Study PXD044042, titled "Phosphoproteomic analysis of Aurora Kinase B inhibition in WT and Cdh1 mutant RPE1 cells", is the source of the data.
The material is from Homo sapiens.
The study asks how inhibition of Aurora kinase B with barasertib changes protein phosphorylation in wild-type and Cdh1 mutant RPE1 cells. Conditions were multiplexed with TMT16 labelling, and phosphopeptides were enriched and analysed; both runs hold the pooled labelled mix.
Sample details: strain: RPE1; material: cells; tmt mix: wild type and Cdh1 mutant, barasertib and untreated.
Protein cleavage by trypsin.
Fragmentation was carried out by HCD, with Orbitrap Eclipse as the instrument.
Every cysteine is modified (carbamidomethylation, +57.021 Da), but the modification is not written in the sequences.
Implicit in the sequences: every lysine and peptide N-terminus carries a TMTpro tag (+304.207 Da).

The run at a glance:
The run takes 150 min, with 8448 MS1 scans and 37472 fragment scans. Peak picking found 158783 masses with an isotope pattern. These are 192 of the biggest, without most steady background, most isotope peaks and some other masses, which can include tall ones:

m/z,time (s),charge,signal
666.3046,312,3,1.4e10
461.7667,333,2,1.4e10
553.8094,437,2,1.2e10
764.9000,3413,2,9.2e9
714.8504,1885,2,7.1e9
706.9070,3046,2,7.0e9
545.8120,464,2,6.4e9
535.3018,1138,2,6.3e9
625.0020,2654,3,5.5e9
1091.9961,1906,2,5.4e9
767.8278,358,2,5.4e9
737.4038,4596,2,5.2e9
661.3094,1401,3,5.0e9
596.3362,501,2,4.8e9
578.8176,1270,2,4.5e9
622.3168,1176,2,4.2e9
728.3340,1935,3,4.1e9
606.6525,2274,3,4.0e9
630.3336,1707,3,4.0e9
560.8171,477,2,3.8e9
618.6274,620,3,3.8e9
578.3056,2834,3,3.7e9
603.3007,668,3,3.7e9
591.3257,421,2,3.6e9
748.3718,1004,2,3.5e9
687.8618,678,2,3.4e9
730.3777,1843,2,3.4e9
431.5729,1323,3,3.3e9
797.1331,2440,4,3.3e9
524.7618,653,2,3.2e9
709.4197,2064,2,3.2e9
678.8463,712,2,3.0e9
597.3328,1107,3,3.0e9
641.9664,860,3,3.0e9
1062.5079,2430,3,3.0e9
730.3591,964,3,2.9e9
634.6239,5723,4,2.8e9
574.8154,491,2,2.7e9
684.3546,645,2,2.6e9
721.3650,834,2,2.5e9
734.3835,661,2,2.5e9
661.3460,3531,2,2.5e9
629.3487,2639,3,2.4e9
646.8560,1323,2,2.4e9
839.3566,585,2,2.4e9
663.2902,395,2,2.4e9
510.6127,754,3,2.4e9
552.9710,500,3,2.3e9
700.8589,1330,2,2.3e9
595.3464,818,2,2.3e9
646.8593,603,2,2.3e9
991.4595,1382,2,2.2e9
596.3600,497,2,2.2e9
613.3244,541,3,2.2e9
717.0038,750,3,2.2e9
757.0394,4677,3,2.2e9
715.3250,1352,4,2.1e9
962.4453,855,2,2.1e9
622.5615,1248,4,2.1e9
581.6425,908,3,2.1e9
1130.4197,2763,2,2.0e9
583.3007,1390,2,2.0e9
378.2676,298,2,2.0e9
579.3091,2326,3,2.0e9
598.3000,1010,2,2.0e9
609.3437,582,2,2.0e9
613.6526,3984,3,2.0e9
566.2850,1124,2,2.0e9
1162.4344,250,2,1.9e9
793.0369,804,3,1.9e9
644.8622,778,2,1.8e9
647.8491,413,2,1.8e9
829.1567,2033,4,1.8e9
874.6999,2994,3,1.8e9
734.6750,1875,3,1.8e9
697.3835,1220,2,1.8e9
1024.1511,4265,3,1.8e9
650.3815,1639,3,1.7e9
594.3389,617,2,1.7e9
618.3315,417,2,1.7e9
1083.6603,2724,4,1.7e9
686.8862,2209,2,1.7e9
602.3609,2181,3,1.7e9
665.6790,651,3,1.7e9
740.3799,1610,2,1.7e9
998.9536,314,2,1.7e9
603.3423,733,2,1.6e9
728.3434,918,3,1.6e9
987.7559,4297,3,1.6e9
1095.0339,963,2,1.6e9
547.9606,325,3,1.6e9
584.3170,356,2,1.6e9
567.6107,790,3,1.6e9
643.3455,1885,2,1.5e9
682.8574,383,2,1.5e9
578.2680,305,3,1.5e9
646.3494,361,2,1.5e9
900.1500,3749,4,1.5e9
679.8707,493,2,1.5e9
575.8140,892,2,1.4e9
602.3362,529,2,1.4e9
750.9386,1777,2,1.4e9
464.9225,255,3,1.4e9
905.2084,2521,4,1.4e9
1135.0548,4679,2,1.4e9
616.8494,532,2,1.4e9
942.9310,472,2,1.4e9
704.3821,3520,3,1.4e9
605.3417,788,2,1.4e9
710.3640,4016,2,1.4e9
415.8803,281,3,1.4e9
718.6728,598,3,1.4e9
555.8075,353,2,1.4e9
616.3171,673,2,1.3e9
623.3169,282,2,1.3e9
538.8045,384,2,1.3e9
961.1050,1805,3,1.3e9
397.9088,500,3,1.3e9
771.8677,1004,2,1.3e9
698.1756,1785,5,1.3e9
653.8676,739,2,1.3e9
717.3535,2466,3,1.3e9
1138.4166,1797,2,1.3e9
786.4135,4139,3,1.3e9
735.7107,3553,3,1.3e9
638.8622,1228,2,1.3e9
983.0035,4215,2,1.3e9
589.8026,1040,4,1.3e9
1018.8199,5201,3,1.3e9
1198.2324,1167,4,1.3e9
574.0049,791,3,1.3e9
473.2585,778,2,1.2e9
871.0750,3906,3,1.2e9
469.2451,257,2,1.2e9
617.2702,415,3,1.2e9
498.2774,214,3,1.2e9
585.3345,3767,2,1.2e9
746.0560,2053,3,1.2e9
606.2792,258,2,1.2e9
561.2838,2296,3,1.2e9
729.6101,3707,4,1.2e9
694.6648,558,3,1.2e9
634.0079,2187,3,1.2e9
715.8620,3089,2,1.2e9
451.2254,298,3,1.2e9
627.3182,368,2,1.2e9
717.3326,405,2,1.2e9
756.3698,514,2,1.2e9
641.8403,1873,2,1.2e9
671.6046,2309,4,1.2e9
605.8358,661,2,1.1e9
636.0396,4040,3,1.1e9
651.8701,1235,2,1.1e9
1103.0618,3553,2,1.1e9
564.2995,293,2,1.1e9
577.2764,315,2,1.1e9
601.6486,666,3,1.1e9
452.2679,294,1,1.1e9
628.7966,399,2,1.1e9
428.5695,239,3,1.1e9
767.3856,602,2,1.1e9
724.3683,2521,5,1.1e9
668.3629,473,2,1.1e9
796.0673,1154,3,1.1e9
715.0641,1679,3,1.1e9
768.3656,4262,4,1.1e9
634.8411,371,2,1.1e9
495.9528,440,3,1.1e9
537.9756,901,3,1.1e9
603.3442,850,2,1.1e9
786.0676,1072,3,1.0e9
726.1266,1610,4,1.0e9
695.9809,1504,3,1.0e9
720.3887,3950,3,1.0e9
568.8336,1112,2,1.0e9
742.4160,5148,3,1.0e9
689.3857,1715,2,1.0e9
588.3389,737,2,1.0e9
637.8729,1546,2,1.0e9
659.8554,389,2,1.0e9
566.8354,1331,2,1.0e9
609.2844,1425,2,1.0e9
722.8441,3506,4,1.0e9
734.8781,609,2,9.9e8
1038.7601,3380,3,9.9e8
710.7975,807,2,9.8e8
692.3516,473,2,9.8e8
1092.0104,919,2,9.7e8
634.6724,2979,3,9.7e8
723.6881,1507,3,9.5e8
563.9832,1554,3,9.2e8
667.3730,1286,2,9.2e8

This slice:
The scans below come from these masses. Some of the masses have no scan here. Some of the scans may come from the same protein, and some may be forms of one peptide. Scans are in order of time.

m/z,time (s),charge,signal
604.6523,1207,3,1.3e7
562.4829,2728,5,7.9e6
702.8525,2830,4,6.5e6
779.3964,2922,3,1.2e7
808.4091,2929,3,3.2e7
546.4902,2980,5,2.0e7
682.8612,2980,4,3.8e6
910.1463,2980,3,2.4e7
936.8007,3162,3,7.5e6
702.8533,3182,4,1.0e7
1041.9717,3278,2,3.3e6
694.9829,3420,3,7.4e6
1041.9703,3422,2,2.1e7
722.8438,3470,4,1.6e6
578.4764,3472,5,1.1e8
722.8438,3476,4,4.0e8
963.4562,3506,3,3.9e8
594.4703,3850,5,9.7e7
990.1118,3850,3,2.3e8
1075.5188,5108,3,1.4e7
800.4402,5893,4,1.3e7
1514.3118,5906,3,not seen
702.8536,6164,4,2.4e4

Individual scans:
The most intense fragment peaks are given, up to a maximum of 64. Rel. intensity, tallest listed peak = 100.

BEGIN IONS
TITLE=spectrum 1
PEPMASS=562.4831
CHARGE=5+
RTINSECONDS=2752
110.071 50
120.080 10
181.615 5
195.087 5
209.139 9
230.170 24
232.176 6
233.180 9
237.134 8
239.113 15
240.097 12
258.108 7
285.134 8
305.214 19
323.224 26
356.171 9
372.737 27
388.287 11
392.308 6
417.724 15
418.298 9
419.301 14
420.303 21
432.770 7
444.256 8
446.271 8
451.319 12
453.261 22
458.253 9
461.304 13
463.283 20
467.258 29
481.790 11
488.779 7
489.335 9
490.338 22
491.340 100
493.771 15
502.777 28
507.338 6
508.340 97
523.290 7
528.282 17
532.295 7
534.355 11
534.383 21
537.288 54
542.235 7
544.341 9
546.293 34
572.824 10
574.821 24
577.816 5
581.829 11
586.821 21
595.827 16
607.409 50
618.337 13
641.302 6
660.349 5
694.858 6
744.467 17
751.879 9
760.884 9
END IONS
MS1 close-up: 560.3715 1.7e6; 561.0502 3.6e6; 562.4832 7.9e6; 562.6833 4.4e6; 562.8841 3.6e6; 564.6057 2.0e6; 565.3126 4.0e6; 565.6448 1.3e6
Call: HTFSGVASVES[+79.9663]SSGEAFHVGK, moderate, 75%; else HTFSGVASVESS[+79.9663]SGEAFHVGK, very low, 15%; else HTFSGVAS[+79.9663]VESSSGEAFHVGK, very low, 5%
Protein: Alpha-2-HS-glycoprotein (AHSG, P12763, Bos taurus), a common contaminant
Assigned peaks for the leading candidate:
451.319  y1
508.340  y2
607.409  y3
744.467  y4
372.737  y4(2+)
446.271  y5(2+)
481.790  y6(2+)
574.821  y8(2+)
618.337  y9(2+)
417.724  b5(2+)
467.258  b6(2+)
502.777  b7(2+)
546.293  b8(2+)
595.827  b9(2+)
660.349  b10(2+)
760.884  y12-H3PO4(2+)
458.253  b6-H2O(2+)
493.771  b7-H2O(2+)
537.288  b8-H2O(2+)
586.821  b9-H2O(2+)
694.858  b11-H3PO4(2+)
209.139  int(HV-CO)
237.134  int(HV)
240.097  int(GEA-H2O)
258.108  int(GEA)
285.134  int(FH)
356.171  int(AFH)
110.071  immonium H
120.080  immonium F
305.214  whole tag

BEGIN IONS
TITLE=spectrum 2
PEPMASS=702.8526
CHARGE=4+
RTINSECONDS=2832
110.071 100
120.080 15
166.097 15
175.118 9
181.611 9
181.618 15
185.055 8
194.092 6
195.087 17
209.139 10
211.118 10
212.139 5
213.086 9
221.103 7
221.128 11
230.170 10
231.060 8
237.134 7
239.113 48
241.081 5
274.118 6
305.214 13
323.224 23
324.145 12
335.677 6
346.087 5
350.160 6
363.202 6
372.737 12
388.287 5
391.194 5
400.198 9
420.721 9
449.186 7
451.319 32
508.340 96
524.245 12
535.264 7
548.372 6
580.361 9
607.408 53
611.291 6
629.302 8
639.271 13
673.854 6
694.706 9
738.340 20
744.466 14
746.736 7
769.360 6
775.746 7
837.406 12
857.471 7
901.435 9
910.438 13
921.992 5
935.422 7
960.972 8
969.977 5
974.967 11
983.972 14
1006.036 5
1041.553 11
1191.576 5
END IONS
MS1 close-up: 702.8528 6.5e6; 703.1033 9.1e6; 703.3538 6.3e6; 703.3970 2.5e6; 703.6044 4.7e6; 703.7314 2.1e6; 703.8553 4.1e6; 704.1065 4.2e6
Call: HTFS[+79.9663]GVASVESSSGEAFHVGK, very low, 25%; else HT[+79.9663]FSGVASVESSSGEAFHVGK, very low, 20%; else HTFSGVAS[+79.9663]VESSSGEAFHVGK, very low, 15%; else HTFSGVASVES[+79.9663]SSGEAFHVGK, very low, 10%; else another sequence or form, very low, 30%
Protein: Alpha-2-HS-glycoprotein (AHSG, P12763, Bos taurus), a common contaminant, if the peptide is right
Assigned peaks for the leading candidate:
451.319  y1
508.340  y2
607.408  y3
744.466  y4
372.737  y4(2+)
910.438  b16-H3PO4(2+)
983.972  b17-H3PO4(2+)
110.071  immonium H
120.080  immonium F
305.214  whole tag

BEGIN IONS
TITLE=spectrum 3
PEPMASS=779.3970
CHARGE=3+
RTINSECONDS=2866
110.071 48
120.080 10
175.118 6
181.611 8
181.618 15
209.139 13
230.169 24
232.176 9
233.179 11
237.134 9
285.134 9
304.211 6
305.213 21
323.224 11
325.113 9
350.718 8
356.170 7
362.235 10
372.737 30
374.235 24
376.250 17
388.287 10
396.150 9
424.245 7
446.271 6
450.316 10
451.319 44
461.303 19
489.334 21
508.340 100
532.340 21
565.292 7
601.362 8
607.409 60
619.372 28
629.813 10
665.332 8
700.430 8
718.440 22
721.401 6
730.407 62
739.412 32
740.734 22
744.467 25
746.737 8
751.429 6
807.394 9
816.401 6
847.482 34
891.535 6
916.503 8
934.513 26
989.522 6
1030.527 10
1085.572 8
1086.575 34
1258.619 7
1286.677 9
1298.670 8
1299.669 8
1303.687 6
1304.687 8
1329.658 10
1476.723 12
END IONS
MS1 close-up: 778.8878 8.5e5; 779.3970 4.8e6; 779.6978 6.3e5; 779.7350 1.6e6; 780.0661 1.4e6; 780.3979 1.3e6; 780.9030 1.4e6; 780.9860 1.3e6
Call: GVASVESSS[+79.9663]GEAFHVGK, moderate, 65%; else GVASVESS[+79.9663]SGEAFHVGK, very low, 30%
Protein: Alpha-2-HS-glycoprotein (AHSG, P12763, Bos taurus), a common contaminant
Assigned peaks for the leading candidate:
451.319  y1
508.340  y2
607.409  y3
304.211  y3(2+)
744.467  y4
372.737  y4(2+)
891.535  y5
446.271  y5(2+)
362.235  b1
461.303  b2
532.340  b3
619.372  b4
718.440  b5
847.482  b6
934.513  b7
1304.687  y10-H3PO4
601.362  b4-H2O
700.430  b5-H2O
916.503  b7-H2O
816.401  b14-H3PO4(2+)
746.737  precursor-H3PO4(3+)
209.139  int(HV-CO)
237.134  int(HV)
285.134  int(FH)
356.170  int(AFH)
110.071  immonium H
120.080  immonium F
305.213  whole tag

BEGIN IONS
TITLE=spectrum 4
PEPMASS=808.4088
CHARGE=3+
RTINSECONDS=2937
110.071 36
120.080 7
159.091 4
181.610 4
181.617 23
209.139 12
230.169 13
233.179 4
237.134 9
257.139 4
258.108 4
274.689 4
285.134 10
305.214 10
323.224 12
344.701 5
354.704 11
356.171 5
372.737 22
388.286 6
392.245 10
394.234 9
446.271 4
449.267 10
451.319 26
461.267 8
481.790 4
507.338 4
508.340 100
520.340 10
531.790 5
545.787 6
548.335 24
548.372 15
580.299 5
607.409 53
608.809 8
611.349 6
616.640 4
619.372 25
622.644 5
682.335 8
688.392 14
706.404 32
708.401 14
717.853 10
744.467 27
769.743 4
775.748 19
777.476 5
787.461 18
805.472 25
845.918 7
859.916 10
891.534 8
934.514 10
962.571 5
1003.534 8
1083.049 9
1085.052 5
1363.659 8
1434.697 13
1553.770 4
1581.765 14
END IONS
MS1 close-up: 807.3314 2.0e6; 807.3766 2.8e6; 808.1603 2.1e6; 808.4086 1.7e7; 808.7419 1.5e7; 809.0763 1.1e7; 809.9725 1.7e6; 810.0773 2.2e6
Call: SGVASVES[+79.9663]SSGEAFHVGK, moderate, 65%; else SGVASVESS[+79.9663]SGEAFHVGK, very low, 25%; else SGVASVESSS[+79.9663]GEAFHVGK, very low, 10%
Protein: Alpha-2-HS-glycoprotein (AHSG, P12763, Bos taurus), a common contaminant
Assigned peaks for the leading candidate:
451.319  y1
508.340  y2
607.409  y3
744.467  y4
372.737  y4(2+)
891.534  y5
446.271  y5(2+)
962.571  y6
481.790  y6(2+)
392.245  b1
449.267  b2
548.335  b3
619.372  b4
706.404  b5
805.472  b6
934.514  b7
688.392  b5-H2O
787.461  b6-H2O
1003.534  b8-H3PO4
1363.659  b12-H3PO4
1434.697  b13-H3PO4
1581.765  b14-H3PO4
859.916  b15-H3PO4(2+)
520.340  a3
777.476  a6
775.748  precursor-H3PO4(3+)
209.139  int(HV-CO)
237.134  int(HV)
257.139  int(FH-CO)
258.108  int(GEA)
285.134  int(FH)
356.171  int(AFH)
110.071  immonium H
120.080  immonium F
305.214  whole tag

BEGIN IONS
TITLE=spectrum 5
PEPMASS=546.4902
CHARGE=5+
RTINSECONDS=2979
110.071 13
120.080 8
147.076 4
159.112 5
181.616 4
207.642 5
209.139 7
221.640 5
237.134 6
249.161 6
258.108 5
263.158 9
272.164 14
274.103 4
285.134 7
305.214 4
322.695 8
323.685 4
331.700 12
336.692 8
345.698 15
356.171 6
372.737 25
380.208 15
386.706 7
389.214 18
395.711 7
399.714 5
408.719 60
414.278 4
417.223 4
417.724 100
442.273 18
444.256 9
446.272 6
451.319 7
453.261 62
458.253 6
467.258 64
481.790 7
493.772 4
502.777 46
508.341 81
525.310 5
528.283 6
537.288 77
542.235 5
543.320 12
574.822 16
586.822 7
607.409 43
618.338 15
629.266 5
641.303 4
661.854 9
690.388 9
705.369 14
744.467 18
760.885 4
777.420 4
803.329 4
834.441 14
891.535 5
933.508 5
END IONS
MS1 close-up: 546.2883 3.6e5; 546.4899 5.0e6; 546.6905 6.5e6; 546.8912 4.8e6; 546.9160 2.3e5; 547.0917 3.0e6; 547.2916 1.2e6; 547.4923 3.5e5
Call: HTFSGVASVESSSGEAFHVGK, very high, 99%
Protein: Alpha-2-HS-glycoprotein (AHSG, P12763, Bos taurus), a common contaminant
Assigned peaks:
451.319  y1
508.341  y2
607.409  y3
744.467  y4
372.737  y4(2+)
891.535  y5
446.272  y5(2+)
481.790  y6(2+)
574.822  y8(2+)
618.338  y9(2+)
661.854  y10(2+)
705.369  y11(2+)
442.273  b1
221.640  b1(2+)
543.320  b2
272.164  b2(2+)
690.388  b3
345.698  b3(2+)
777.420  b4
389.214  b4(2+)
834.441  b5
417.724  b5(2+)
933.508  b6
467.258  b6(2+)
502.777  b7(2+)
760.885  y12-H2O(2+)
525.310  b2-H2O
263.158  b2-H2O(2+)
336.692  b3-H2O(2+)
380.208  b4-H2O(2+)
408.719  b5-H2O(2+)
458.253  b6-H2O(2+)
493.772  b7-H2O(2+)
537.288  b8-H2O(2+)
586.822  b9-H2O(2+)
414.278  a1
209.139  int(HV-CO)
237.134  int(HV)
258.108  int(GEA)
274.103  int(SGE)
285.134  int(FH)
356.171  int(AFH)
110.071  immonium H
120.080  immonium F
305.214  whole tag

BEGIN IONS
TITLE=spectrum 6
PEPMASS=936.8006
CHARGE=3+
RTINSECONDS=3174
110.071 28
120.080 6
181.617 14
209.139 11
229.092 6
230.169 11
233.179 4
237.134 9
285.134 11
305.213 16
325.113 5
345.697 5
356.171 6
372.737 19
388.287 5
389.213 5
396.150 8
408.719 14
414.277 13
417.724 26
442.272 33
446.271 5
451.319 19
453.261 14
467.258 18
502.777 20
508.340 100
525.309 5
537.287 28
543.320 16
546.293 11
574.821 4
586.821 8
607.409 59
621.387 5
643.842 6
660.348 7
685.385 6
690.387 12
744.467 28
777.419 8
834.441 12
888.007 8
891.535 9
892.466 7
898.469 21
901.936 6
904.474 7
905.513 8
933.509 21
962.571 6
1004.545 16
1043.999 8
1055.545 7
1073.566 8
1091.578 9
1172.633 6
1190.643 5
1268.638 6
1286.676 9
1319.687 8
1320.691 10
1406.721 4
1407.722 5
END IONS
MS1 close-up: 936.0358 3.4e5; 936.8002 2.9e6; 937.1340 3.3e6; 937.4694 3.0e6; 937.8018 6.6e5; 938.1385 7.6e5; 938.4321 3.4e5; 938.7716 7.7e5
Relative to scan 5, the neutral mass is about 79.97 Da heavier. Recurring here: that scan's y1, y2, y3, y4, y4(2+), y5, y5(2+) and y8(2+).
Call: HTFSGVASVESSS[+79.9663]GEAFHVGK, low, 50%; else HTFSGVASVESS[+79.9663]SGEAFHVGK, low, 40%; else HTFSGVASVES[+79.9663]SSGEAFHVGK, very low, 5%
Protein: Alpha-2-HS-glycoprotein (AHSG, P12763, Bos taurus), a common contaminant
Assigned peaks for the leading candidate:
451.319  y1
508.340  y2
607.409  y3
744.467  y4
372.737  y4(2+)
891.535  y5
446.271  y5(2+)
962.571  y6
574.821  y8(2+)
442.272  b1
543.320  b2
690.387  b3
345.697  b3(2+)
777.419  b4
389.213  b4(2+)
834.441  b5
417.724  b5(2+)
933.509  b6
467.258  b6(2+)
1004.545  b7
502.777  b7(2+)
1091.578  b8
546.293  b8(2+)
1190.643  b9
1319.687  b10
660.348  b10(2+)
1406.721  b11
525.309  b2-H2O
408.719  b5-H2O(2+)
1073.566  b8-H2O
537.287  b8-H2O(2+)
1172.633  b9-H2O
586.821  b9-H2O(2+)
414.277  a1
905.513  a6
209.139  int(HV-CO)
237.134  int(HV)
285.134  int(FH)
356.171  int(AFH)
110.071  immonium H
120.080  immonium F
305.213  whole tag
1320.691  b10 M+1
1407.722  b11 M+1

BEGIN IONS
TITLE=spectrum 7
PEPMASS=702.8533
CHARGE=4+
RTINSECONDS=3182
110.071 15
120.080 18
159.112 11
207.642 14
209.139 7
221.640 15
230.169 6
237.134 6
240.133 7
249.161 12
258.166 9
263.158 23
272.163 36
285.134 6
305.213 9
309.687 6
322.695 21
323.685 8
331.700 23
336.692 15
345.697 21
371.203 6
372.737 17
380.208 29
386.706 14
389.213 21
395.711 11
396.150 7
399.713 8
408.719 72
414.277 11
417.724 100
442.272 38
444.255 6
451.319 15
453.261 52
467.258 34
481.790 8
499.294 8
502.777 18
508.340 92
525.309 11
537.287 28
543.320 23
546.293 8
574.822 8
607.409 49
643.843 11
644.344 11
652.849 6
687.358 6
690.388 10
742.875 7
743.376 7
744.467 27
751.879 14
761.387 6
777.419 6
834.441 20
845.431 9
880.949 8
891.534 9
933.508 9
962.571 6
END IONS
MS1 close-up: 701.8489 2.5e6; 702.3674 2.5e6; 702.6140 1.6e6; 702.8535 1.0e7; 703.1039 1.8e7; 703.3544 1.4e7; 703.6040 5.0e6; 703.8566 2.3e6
Call: HTFSGVASVESS[+79.9663]SGEAFHVGK, very low, 35%; else HTFSGVASVESSS[+79.9663]GEAFHVGK, very low, 35%; else HTFSGVAS[+79.9663]VESSSGEAFHVGK, very low, 20%; else HTFSGVASVES[+79.9663]SSGEAFHVGK, very low, 10%
Protein: Alpha-2-HS-glycoprotein (AHSG, P12763, Bos taurus), a common contaminant
Assigned peaks for the leading candidate:
451.319  y1
508.340  y2
607.409  y3
744.467  y4
372.737  y4(2+)
891.534  y5
962.571  y6
481.790  y6(2+)
574.822  y8(2+)
442.272  b1
221.640  b1(2+)
543.320  b2
272.163  b2(2+)
690.388  b3
345.697  b3(2+)
777.419  b4
389.213  b4(2+)
834.441  b5
417.724  b5(2+)
933.508  b6
467.258  b6(2+)
502.777  b7(2+)
546.293  b8(2+)
652.849  y10-H3PO4(2+)
525.309  b2-H2O
263.158  b2-H2O(2+)
336.692  b3-H2O(2+)
380.208  b4-H2O(2+)
408.719  b5-H2O(2+)
537.287  b8-H2O(2+)
414.277  a1
209.139  int(HV-CO)
237.134  int(HV)
285.134  int(FH)
110.071  immonium H
120.080  immonium F
305.213  whole tag

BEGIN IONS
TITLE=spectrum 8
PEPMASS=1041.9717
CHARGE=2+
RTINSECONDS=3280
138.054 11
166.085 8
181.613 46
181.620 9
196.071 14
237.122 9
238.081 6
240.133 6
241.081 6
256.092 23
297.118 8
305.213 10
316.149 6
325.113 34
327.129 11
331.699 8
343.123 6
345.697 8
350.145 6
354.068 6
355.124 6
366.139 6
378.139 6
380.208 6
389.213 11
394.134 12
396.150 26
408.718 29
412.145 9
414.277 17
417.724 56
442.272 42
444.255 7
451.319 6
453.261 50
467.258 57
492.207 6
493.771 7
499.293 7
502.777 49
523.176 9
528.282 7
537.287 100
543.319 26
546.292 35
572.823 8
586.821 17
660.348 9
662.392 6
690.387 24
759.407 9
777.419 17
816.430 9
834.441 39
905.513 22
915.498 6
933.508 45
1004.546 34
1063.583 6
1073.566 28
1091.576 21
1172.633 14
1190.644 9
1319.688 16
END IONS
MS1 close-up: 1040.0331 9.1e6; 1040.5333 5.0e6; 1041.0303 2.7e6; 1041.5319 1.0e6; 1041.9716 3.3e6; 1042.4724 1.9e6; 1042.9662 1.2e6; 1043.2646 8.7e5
Call: HTFSGVASVESSS[+79.9663]GEAF, low, 40%; else HTFSGVASVESS[+79.9663]SGEAF, very low, 30%; else HTFSGVASVES[+79.9663]SSGEAF, very low, 30%
Protein: Alpha-2-HS-glycoprotein (AHSG, P12763, Bos taurus), a common contaminant
Assigned peaks for the leading candidate:
166.085  y1
237.122  y2
442.272  b1
543.319  b2
690.387  b3
777.419  b4
834.441  b5
933.508  b6
1004.546  b7
1091.576  b8
546.292  b8(2+)
1190.644  b9
1319.688  b10
660.348  b10(2+)
492.207  y5-H3PO4
759.407  b4-H2O
816.430  b5-H2O
915.498  b6-H2O
1073.566  b8-H2O
537.287  b8-H2O(2+)
1172.633  b9-H2O
586.821  b9-H2O(2+)
414.277  a1
662.392  a3
905.513  a6
1063.583  a8
316.149  int(SVE)
354.068  int(S[+79.9663]GE)
305.213  whole tag

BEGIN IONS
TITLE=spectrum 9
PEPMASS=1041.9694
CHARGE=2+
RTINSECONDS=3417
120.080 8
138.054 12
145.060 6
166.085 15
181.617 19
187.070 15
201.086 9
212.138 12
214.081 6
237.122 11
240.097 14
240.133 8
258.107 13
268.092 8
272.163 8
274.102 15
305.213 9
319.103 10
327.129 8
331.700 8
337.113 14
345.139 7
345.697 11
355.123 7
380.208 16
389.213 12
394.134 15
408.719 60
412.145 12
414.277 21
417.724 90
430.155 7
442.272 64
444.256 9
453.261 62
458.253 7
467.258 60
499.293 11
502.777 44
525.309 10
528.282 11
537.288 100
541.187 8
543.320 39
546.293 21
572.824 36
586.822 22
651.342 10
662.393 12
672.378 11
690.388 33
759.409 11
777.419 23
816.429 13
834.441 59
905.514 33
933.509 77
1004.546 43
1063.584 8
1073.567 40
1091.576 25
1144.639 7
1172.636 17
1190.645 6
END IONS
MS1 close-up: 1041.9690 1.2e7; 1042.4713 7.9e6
Call: HTFSGVASVES[+79.9663]SSGEAF, low, 45%; else HTFSGVASVESS[+79.9663]SGEAF, very low, 25%; else HTFSGVASVESSS[+79.9663]GEAF, very low, 20%; else HTFSGVAS[+79.9663]VESSSGEAF, very low, 10%
Protein: Alpha-2-HS-glycoprotein (AHSG, P12763, Bos taurus), a common contaminant
Assigned peaks for the leading candidate:
166.085  y1
237.122  y2
442.272  b1
543.320  b2
690.388  b3
777.419  b4
834.441  b5
933.509  b6
1004.546  b7
1091.576  b8
546.293  b8(2+)
1190.645  b9
525.309  b2-H2O
672.378  b3-H2O
759.409  b4-H2O
816.429  b5-H2O
1073.567  b8-H2O
537.288  b8-H2O(2+)
1172.636  b9-H2O
586.822  b9-H2O(2+)
651.342  b10-H2O(2+)
414.277  a1
662.393  a3
905.514  a6
1063.584  a8
145.060  int(SG)
187.070  int(GE)
201.086  int(EA)
240.097  int(GEA-H2O)
258.107  int(GEA)
274.102  int(SGE)
345.139  int(SGEA)
120.080  immonium F
305.213  whole tag

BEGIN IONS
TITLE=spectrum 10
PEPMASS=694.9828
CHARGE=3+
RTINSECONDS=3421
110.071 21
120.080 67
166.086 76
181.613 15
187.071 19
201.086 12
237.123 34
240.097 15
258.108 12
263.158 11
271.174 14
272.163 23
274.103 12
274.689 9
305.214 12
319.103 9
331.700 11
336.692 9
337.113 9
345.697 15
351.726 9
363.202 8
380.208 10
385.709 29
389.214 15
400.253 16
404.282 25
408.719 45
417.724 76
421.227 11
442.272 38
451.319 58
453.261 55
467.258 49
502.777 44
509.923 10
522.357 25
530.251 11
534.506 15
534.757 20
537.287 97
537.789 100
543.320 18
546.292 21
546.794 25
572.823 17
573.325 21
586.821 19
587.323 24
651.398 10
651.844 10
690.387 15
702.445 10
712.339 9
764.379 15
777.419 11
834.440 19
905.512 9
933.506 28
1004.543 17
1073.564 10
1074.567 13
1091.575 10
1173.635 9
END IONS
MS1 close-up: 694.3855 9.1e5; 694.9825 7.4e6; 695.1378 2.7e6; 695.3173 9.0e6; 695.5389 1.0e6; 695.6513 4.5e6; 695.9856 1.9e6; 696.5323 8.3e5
Call: HTFSGVAS[+79.9663]VESSSGEAF, very low, 30%; else HTFSGVASVES[+79.9663]SSGEAF, very low, 25%; else HTFSGVASVESSS[+79.9663]GEAF, very low, 20%; else HTFSGVASVESS[+79.9663]SGEAF, very low, 20%
Protein: Alpha-2-HS-glycoprotein (AHSG, P12763, Bos taurus), a common contaminant
Assigned peaks for the leading candidate:
166.086  y1
237.123  y2
442.272  b1
543.320  b2
272.163  b2(2+)
690.387  b3
345.697  b3(2+)
777.419  b4
389.214  b4(2+)
834.440  b5
417.724  b5(2+)
933.506  b6
467.258  b6(2+)
1004.543  b7
502.777  b7(2+)
263.158  b2-H2O(2+)
336.692  b3-H2O(2+)
380.208  b4-H2O(2+)
408.719  b5-H2O(2+)
1073.564  b8-H3PO4
537.287  b8-H3PO4(2+)
586.821  b9-H3PO4(2+)
905.512  a6
187.071  int(GE)
201.086  int(EA)
240.097  int(GEA-H2O)
258.108  int(GEA)
274.103  int(SGE)
110.071  immonium H
120.080  immonium F
305.214  whole tag
537.789  b8-H3PO4(2+) M+1
587.323  b9-H3PO4(2+) M+1
1074.567  b8-H3PO4 M+1

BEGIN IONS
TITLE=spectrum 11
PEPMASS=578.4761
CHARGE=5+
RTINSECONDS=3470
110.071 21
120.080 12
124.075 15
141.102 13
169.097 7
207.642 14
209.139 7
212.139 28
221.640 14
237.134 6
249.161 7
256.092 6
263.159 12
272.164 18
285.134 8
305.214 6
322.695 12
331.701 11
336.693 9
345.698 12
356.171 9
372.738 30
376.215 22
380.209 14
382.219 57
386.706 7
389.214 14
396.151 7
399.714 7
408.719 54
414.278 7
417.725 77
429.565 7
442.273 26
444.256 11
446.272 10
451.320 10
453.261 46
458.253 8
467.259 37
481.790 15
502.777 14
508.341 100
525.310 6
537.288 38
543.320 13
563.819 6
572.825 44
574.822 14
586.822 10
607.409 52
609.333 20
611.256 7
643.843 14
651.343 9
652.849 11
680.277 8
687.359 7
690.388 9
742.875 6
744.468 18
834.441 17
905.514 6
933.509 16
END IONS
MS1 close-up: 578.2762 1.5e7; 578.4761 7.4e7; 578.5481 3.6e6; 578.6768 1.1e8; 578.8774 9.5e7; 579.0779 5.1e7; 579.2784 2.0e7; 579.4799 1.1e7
Against scan 5, the neutral mass is about 159.93 Da heavier. Recurring here: scan 5's y1, y2, y3, y4, y4(2+), y5(2+), y6(2+) and y8(2+).
Call: HTFSGVAS[+79.9663]VESSS[+79.9663]GEAFHVGK, high, 85%; else HTFSGVAS[+79.9663]VESS[+79.9663]SGEAFHVGK, very low, 10%
Protein: Alpha-2-HS-glycoprotein (AHSG, P12763, Bos taurus), a common contaminant
Assigned peaks for the leading candidate:
451.320  y1
508.341  y2
607.409  y3
744.468  y4
372.738  y4(2+)
446.272  y5(2+)
481.790  y6(2+)
574.822  y8(2+)
442.273  b1
221.640  b1(2+)
543.320  b2
272.164  b2(2+)
690.388  b3
345.698  b3(2+)
389.214  b4(2+)
834.441  b5
417.725  b5(2+)
933.509  b6
467.259  b6(2+)
502.777  b7(2+)
609.333  y9-H3PO4(2+)
652.849  y10-H3PO4(2+)
525.310  b2-H2O
263.159  b2-H2O(2+)
336.693  b3-H2O(2+)
380.209  b4-H2O(2+)
408.719  b5-H2O(2+)
458.253  b6-H2O(2+)
537.288  b8-H3PO4(2+)
586.822  b9-H3PO4(2+)
651.343  b10-H3PO4(2+)
414.278  a1
905.514  a6
209.139  int(HV-CO)
237.134  int(HV)
285.134  int(FH)
356.171  int(AFH)
110.071  immonium H
120.080  immonium F
305.214  whole tag

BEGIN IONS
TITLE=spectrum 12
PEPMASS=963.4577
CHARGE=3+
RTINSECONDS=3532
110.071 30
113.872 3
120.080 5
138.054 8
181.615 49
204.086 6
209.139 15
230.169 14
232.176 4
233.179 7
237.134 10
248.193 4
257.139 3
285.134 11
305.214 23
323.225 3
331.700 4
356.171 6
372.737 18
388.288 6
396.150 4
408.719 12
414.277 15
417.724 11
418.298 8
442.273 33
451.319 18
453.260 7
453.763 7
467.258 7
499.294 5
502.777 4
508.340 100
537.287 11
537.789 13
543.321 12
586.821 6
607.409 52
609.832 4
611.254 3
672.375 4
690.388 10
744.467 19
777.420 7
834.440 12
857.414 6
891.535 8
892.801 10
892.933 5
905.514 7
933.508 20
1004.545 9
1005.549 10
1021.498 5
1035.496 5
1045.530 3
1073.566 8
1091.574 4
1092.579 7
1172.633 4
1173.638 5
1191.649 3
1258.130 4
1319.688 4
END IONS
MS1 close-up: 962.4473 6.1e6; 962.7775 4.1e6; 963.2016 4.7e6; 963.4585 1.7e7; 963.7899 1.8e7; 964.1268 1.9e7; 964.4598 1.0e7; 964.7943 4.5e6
Call: HTFSGVAS[+79.9663]VES[+79.9663]SSGEAFHVGK, very low, 25%; else HTFSGVAS[+79.9663]VESS[+79.9663]SGEAFHVGK, very low, 20%; else HTFSGVAS[+79.9663]VESSS[+79.9663]GEAFHVGK, very low, 20%; else HTFSGVASVES[+79.9663]S[+79.9663]SGEAFHVGK, very low, 15%; else another sequence or form, very low, 20%
Protein: Alpha-2-HS-glycoprotein (AHSG, P12763, Bos taurus), a common contaminant, if the peptide is right
Assigned peaks for the leading candidate:
451.319  y1
508.340  y2
607.409  y3
744.467  y4
372.737  y4(2+)
891.535  y5
442.273  b1
543.321  b2
690.388  b3
777.420  b4
834.440  b5
417.724  b5(2+)
933.508  b6
467.258  b6(2+)
1004.545  b7
502.777  b7(2+)
672.375  b3-H2O
408.719  b5-H2O(2+)
1073.566  b8-H3PO4
537.287  b8-H3PO4(2+)
1172.633  b9-H3PO4
586.821  b9-H3PO4(2+)
414.277  a1
905.514  a6
209.139  int(HV-CO)
237.134  int(HV)
257.139  int(FH-CO)
285.134  int(FH)
356.171  int(AFH)
110.071  immonium H
120.080  immonium F
305.214  whole tag
537.789  b8-H3PO4(2+) M+1
1005.549  b7 M+1

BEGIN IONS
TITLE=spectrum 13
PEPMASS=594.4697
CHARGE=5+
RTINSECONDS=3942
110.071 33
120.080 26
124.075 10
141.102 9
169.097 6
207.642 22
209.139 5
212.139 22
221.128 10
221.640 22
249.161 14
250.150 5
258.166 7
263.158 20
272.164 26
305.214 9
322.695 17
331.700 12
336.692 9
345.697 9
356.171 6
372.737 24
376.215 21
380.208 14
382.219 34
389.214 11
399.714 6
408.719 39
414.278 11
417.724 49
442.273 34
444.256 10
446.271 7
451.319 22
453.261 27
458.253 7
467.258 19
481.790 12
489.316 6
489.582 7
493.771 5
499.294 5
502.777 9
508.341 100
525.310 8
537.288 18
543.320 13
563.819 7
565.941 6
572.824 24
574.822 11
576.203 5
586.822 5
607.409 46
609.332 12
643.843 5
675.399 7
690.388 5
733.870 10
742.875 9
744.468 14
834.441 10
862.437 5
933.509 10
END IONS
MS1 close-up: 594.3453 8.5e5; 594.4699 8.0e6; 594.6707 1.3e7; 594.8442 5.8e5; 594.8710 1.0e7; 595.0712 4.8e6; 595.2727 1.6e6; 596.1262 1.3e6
Against scan 11, the neutral mass is about 79.97 Da heavier. Recurring here: scan 11's y1, y2, y3, y4, y4(2+), y5(2+), y6(2+) and y8(2+).
Call: HTFSGVAS[+79.9663]VESS[+79.9663]S[+79.9663]GEAFHVGK, low, 55%; else HTFSGVAS[+79.9663]VES[+79.9663]SS[+79.9663]GEAFHVGK, very low, 35%; else HTFSGVAS[+79.9663]VES[+79.9663]S[+79.9663]SGEAFHVGK, very low, 5%
Protein: Alpha-2-HS-glycoprotein (AHSG, P12763, Bos taurus), a common contaminant
Assigned peaks for the leading candidate:
451.319  y1
508.341  y2
607.409  y3
744.468  y4
372.737  y4(2+)
446.271  y5(2+)
481.790  y6(2+)
574.822  y8(2+)
442.273  b1
221.640  b1(2+)
543.320  b2
272.164  b2(2+)
690.388  b3
345.697  b3(2+)
389.214  b4(2+)
834.441  b5
417.724  b5(2+)
933.509  b6
467.258  b6(2+)
502.777  b7(2+)
609.332  y9-H3PO4(2+)
525.310  b2-H2O
263.158  b2-H2O(2+)
336.692  b3-H2O(2+)
380.208  b4-H2O(2+)
408.719  b5-H2O(2+)
458.253  b6-H2O(2+)
493.771  b7-H2O(2+)
537.288  b8-H3PO4(2+)
586.822  b9-H3PO4(2+)
414.278  a1
356.171  int(AFH)
110.071  immonium H
120.080  immonium F
305.214  whole tag

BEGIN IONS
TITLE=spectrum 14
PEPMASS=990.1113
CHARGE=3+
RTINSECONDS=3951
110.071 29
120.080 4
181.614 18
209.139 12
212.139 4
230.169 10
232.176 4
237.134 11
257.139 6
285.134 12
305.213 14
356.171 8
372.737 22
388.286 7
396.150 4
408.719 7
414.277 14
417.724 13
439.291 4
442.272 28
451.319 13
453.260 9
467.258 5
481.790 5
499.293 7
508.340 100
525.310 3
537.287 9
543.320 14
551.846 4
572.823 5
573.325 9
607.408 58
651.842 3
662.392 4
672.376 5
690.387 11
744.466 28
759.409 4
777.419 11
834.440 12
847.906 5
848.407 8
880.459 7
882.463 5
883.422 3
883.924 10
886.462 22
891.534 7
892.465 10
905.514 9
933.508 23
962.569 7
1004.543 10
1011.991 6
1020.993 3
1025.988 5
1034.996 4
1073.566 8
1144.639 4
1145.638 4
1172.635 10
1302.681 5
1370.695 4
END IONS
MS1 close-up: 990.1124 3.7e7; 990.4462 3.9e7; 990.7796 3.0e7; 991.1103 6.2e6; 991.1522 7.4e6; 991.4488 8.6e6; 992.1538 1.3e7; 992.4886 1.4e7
Call: HTFSGVAS[+79.9663]VES[+79.9663]S[+79.9663]SGEAFHVGK, low, 40%; else HTFSGVAS[+79.9663]VES[+79.9663]SS[+79.9663]GEAFHVGK, very low, 30%; else HTFSGVAS[+79.9663]VESS[+79.9663]S[+79.9663]GEAFHVGK, very low, 25%
Protein: Alpha-2-HS-glycoprotein (AHSG, P12763, Bos taurus), a common contaminant
Assigned peaks for the leading candidate:
451.319  y1
508.340  y2
607.408  y3
744.466  y4
372.737  y4(2+)
891.534  y5
962.569  y6
481.790  y6(2+)
442.272  b1
543.320  b2
690.387  b3
777.419  b4
834.440  b5
417.724  b5(2+)
933.508  b6
467.258  b6(2+)
1004.543  b7
525.310  b2-H2O
672.376  b3-H2O
759.409  b4-H2O
408.719  b5-H2O(2+)
1073.566  b8-H3PO4
537.287  b8-H3PO4(2+)
1172.635  b9-H3PO4
414.277  a1
662.392  a3
905.514  a6
209.139  int(HV-CO)
237.134  int(HV)
257.139  int(FH-CO)
285.134  int(FH)
356.171  int(AFH)
110.071  immonium H
120.080  immonium F
305.213  whole tag

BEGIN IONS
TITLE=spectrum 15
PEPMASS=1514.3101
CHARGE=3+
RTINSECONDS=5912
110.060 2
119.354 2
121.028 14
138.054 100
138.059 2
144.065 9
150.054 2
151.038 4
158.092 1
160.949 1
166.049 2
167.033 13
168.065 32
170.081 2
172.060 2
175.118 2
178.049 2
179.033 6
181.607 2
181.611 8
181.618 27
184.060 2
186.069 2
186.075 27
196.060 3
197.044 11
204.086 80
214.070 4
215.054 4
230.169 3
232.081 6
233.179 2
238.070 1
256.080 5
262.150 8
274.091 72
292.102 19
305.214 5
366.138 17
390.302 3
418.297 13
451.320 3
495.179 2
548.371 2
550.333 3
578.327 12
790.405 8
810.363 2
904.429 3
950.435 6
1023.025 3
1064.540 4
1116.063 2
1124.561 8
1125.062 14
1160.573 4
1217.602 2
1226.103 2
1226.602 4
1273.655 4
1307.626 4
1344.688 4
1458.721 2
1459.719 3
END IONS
Call: LCPDCPLLAPLN[+2495.8679]DSR, high, 90%
Protein: Alpha-2-HS-glycoprotein (AHSG, P12763, Bos taurus), a common contaminant
Assigned peaks:
175.118  y1
262.150  y2
418.297  b1
578.327  b2
790.405  b4
950.435  b5
1160.573  b7
1273.655  b8
1344.688  b9
158.092  y1-NH3
390.302  a1
550.333  a2
138.054  HexNAc fragment oxonium
144.065  HexNAc fragment oxonium
168.065  HexNAc-2H2O oxonium
186.075  HexNAc-H2O oxonium
204.086  HexNAc oxonium
274.091  NeuAc-H2O oxonium
292.102  NeuAc oxonium
366.138  HexHexNAc oxonium
1023.025  Y0(2+)
1124.561  Y1(2+)
1226.103  Y2(2+)
305.214  whole tag
1125.062  Y1(2+) M+1
1226.602  Y2(2+) M+1

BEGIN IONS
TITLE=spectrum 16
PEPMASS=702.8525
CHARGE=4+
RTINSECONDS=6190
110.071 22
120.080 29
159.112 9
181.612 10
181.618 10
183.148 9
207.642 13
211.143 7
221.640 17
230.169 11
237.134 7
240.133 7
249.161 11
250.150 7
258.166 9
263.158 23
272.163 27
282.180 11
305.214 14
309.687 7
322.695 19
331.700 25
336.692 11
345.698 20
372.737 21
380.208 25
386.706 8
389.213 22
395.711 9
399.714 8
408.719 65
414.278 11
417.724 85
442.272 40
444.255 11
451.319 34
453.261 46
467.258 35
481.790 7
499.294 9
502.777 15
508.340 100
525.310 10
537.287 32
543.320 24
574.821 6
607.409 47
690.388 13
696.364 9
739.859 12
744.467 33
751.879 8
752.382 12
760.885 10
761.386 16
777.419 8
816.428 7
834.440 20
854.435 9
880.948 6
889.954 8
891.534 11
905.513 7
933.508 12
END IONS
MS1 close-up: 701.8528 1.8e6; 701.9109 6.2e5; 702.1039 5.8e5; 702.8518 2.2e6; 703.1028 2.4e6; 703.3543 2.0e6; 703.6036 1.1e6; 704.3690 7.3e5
Call: HTFSGVASVESS[+79.9663]SGEAFHVGK, very low, 30%; else HTFSGVASVES[+79.9663]SSGEAFHVGK, very low, 25%; else HTFSGVASVESSS[+79.9663]GEAFHVGK, very low, 20%; else HTFSGVAS[+79.9663]VESSSGEAFHVGK, very low, 20%
Protein: Alpha-2-HS-glycoprotein (AHSG, P12763, Bos taurus), a common contaminant
Assigned peaks for the leading candidate:
451.319  y1
508.340  y2
607.409  y3
744.467  y4
372.737  y4(2+)
891.534  y5
481.790  y6(2+)
574.821  y8(2+)
442.272  b1
221.640  b1(2+)
543.320  b2
272.163  b2(2+)
690.388  b3
345.698  b3(2+)
777.419  b4
389.213  b4(2+)
834.440  b5
417.724  b5(2+)
933.508  b6
467.258  b6(2+)
502.777  b7(2+)
696.364  y11-H3PO4(2+)
760.885  y12-H3PO4(2+)
525.310  b2-H2O
263.158  b2-H2O(2+)
336.692  b3-H2O(2+)
380.208  b4-H2O(2+)
816.428  b5-H2O
408.719  b5-H2O(2+)
537.287  b8-H2O(2+)
414.278  a1
905.513  a6
237.134  int(HV)
110.071  immonium H
120.080  immonium F
305.214  whole tag
761.386  y12-H3PO4(2+) M+1

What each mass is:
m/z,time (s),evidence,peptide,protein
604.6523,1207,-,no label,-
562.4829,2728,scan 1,HTFSGVASVES[+79.9663]SSGEAFHVGK (site uncertain),"AHSG of Bos taurus, a contaminant"
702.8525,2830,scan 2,HTFS[+79.9663]GVASVESSSGEAFHVGK (only a guess),"AHSG of Bos taurus, a contaminant, if the peptide is right"
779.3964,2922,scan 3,GVASVESSS[+79.9663]GEAFHVGK (site uncertain),"AHSG of Bos taurus, a contaminant"
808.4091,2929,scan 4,SGVASVES[+79.9663]SSGEAFHVGK (site uncertain),"AHSG of Bos taurus, a contaminant"
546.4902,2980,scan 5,HTFSGVASVESSSGEAFHVGK,"AHSG of Bos taurus, a contaminant"
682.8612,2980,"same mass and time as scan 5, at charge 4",HTFSGVASVESSSGEAFHVGK,"AHSG of Bos taurus, a contaminant"
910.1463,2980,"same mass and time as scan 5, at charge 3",HTFSGVASVESSSGEAFHVGK,"AHSG of Bos taurus, a contaminant"
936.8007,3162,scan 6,HTFSGVASVESSS[+79.9663]GEAFHVGK (site uncertain),"AHSG of Bos taurus, a contaminant"
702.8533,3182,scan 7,HTFSGVASVESS[+79.9663]SGEAFHVGK (site uncertain),"AHSG of Bos taurus, a contaminant"
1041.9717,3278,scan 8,HTFSGVASVESSS[+79.9663]GEAF (site uncertain),"AHSG of Bos taurus, a contaminant"
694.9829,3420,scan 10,HTFSGVAS[+79.9663]VESSSGEAF (site uncertain),"AHSG of Bos taurus, a contaminant"
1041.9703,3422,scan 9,HTFSGVASVES[+79.9663]SSGEAF (site uncertain),"AHSG of Bos taurus, a contaminant"
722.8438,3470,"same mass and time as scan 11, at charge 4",HTFSGVAS[+79.9663]VESSS[+79.9663]GEAFHVGK (site uncertain),"AHSG of Bos taurus, a contaminant"
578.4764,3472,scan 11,HTFSGVAS[+79.9663]VESSS[+79.9663]GEAFHVGK (site uncertain),"AHSG of Bos taurus, a contaminant"
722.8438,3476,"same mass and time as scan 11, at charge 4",HTFSGVAS[+79.9663]VESSS[+79.9663]GEAFHVGK (site uncertain),"AHSG of Bos taurus, a contaminant"
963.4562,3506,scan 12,HTFSGVAS[+79.9663]VES[+79.9663]SSGEAFHVGK (only a guess),"AHSG of Bos taurus, a contaminant, if the peptide is right"
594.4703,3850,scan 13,HTFSGVAS[+79.9663]VESS[+79.9663]S[+79.9663]GEAFHVGK (site uncertain),"AHSG of Bos taurus, a contaminant"
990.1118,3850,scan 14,HTFSGVAS[+79.9663]VES[+79.9663]S[+79.9663]SGEAFHVGK (site uncertain),"AHSG of Bos taurus, a contaminant"
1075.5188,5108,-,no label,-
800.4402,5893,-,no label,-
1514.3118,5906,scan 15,LCPDCPLLAPLN[+2495.8679]DSR,"AHSG of Bos taurus, a contaminant"
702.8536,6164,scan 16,HTFSGVASVESS[+79.9663]SGEAFHVGK (site uncertain),"AHSG of Bos taurus, a contaminant"

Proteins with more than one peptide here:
- Scans 1, 3, 4, 5, 6, 7, 8, 9, 10, 11, 13, 14, 15 and 16: 5 peptides of Alpha-2-HS-glycoprotein (AHSG, P12763, Bos taurus), a common contaminant. These scans cover residues 145-159 and 313-333 of its 359 residues. Scans 2 and 12 may belong here too.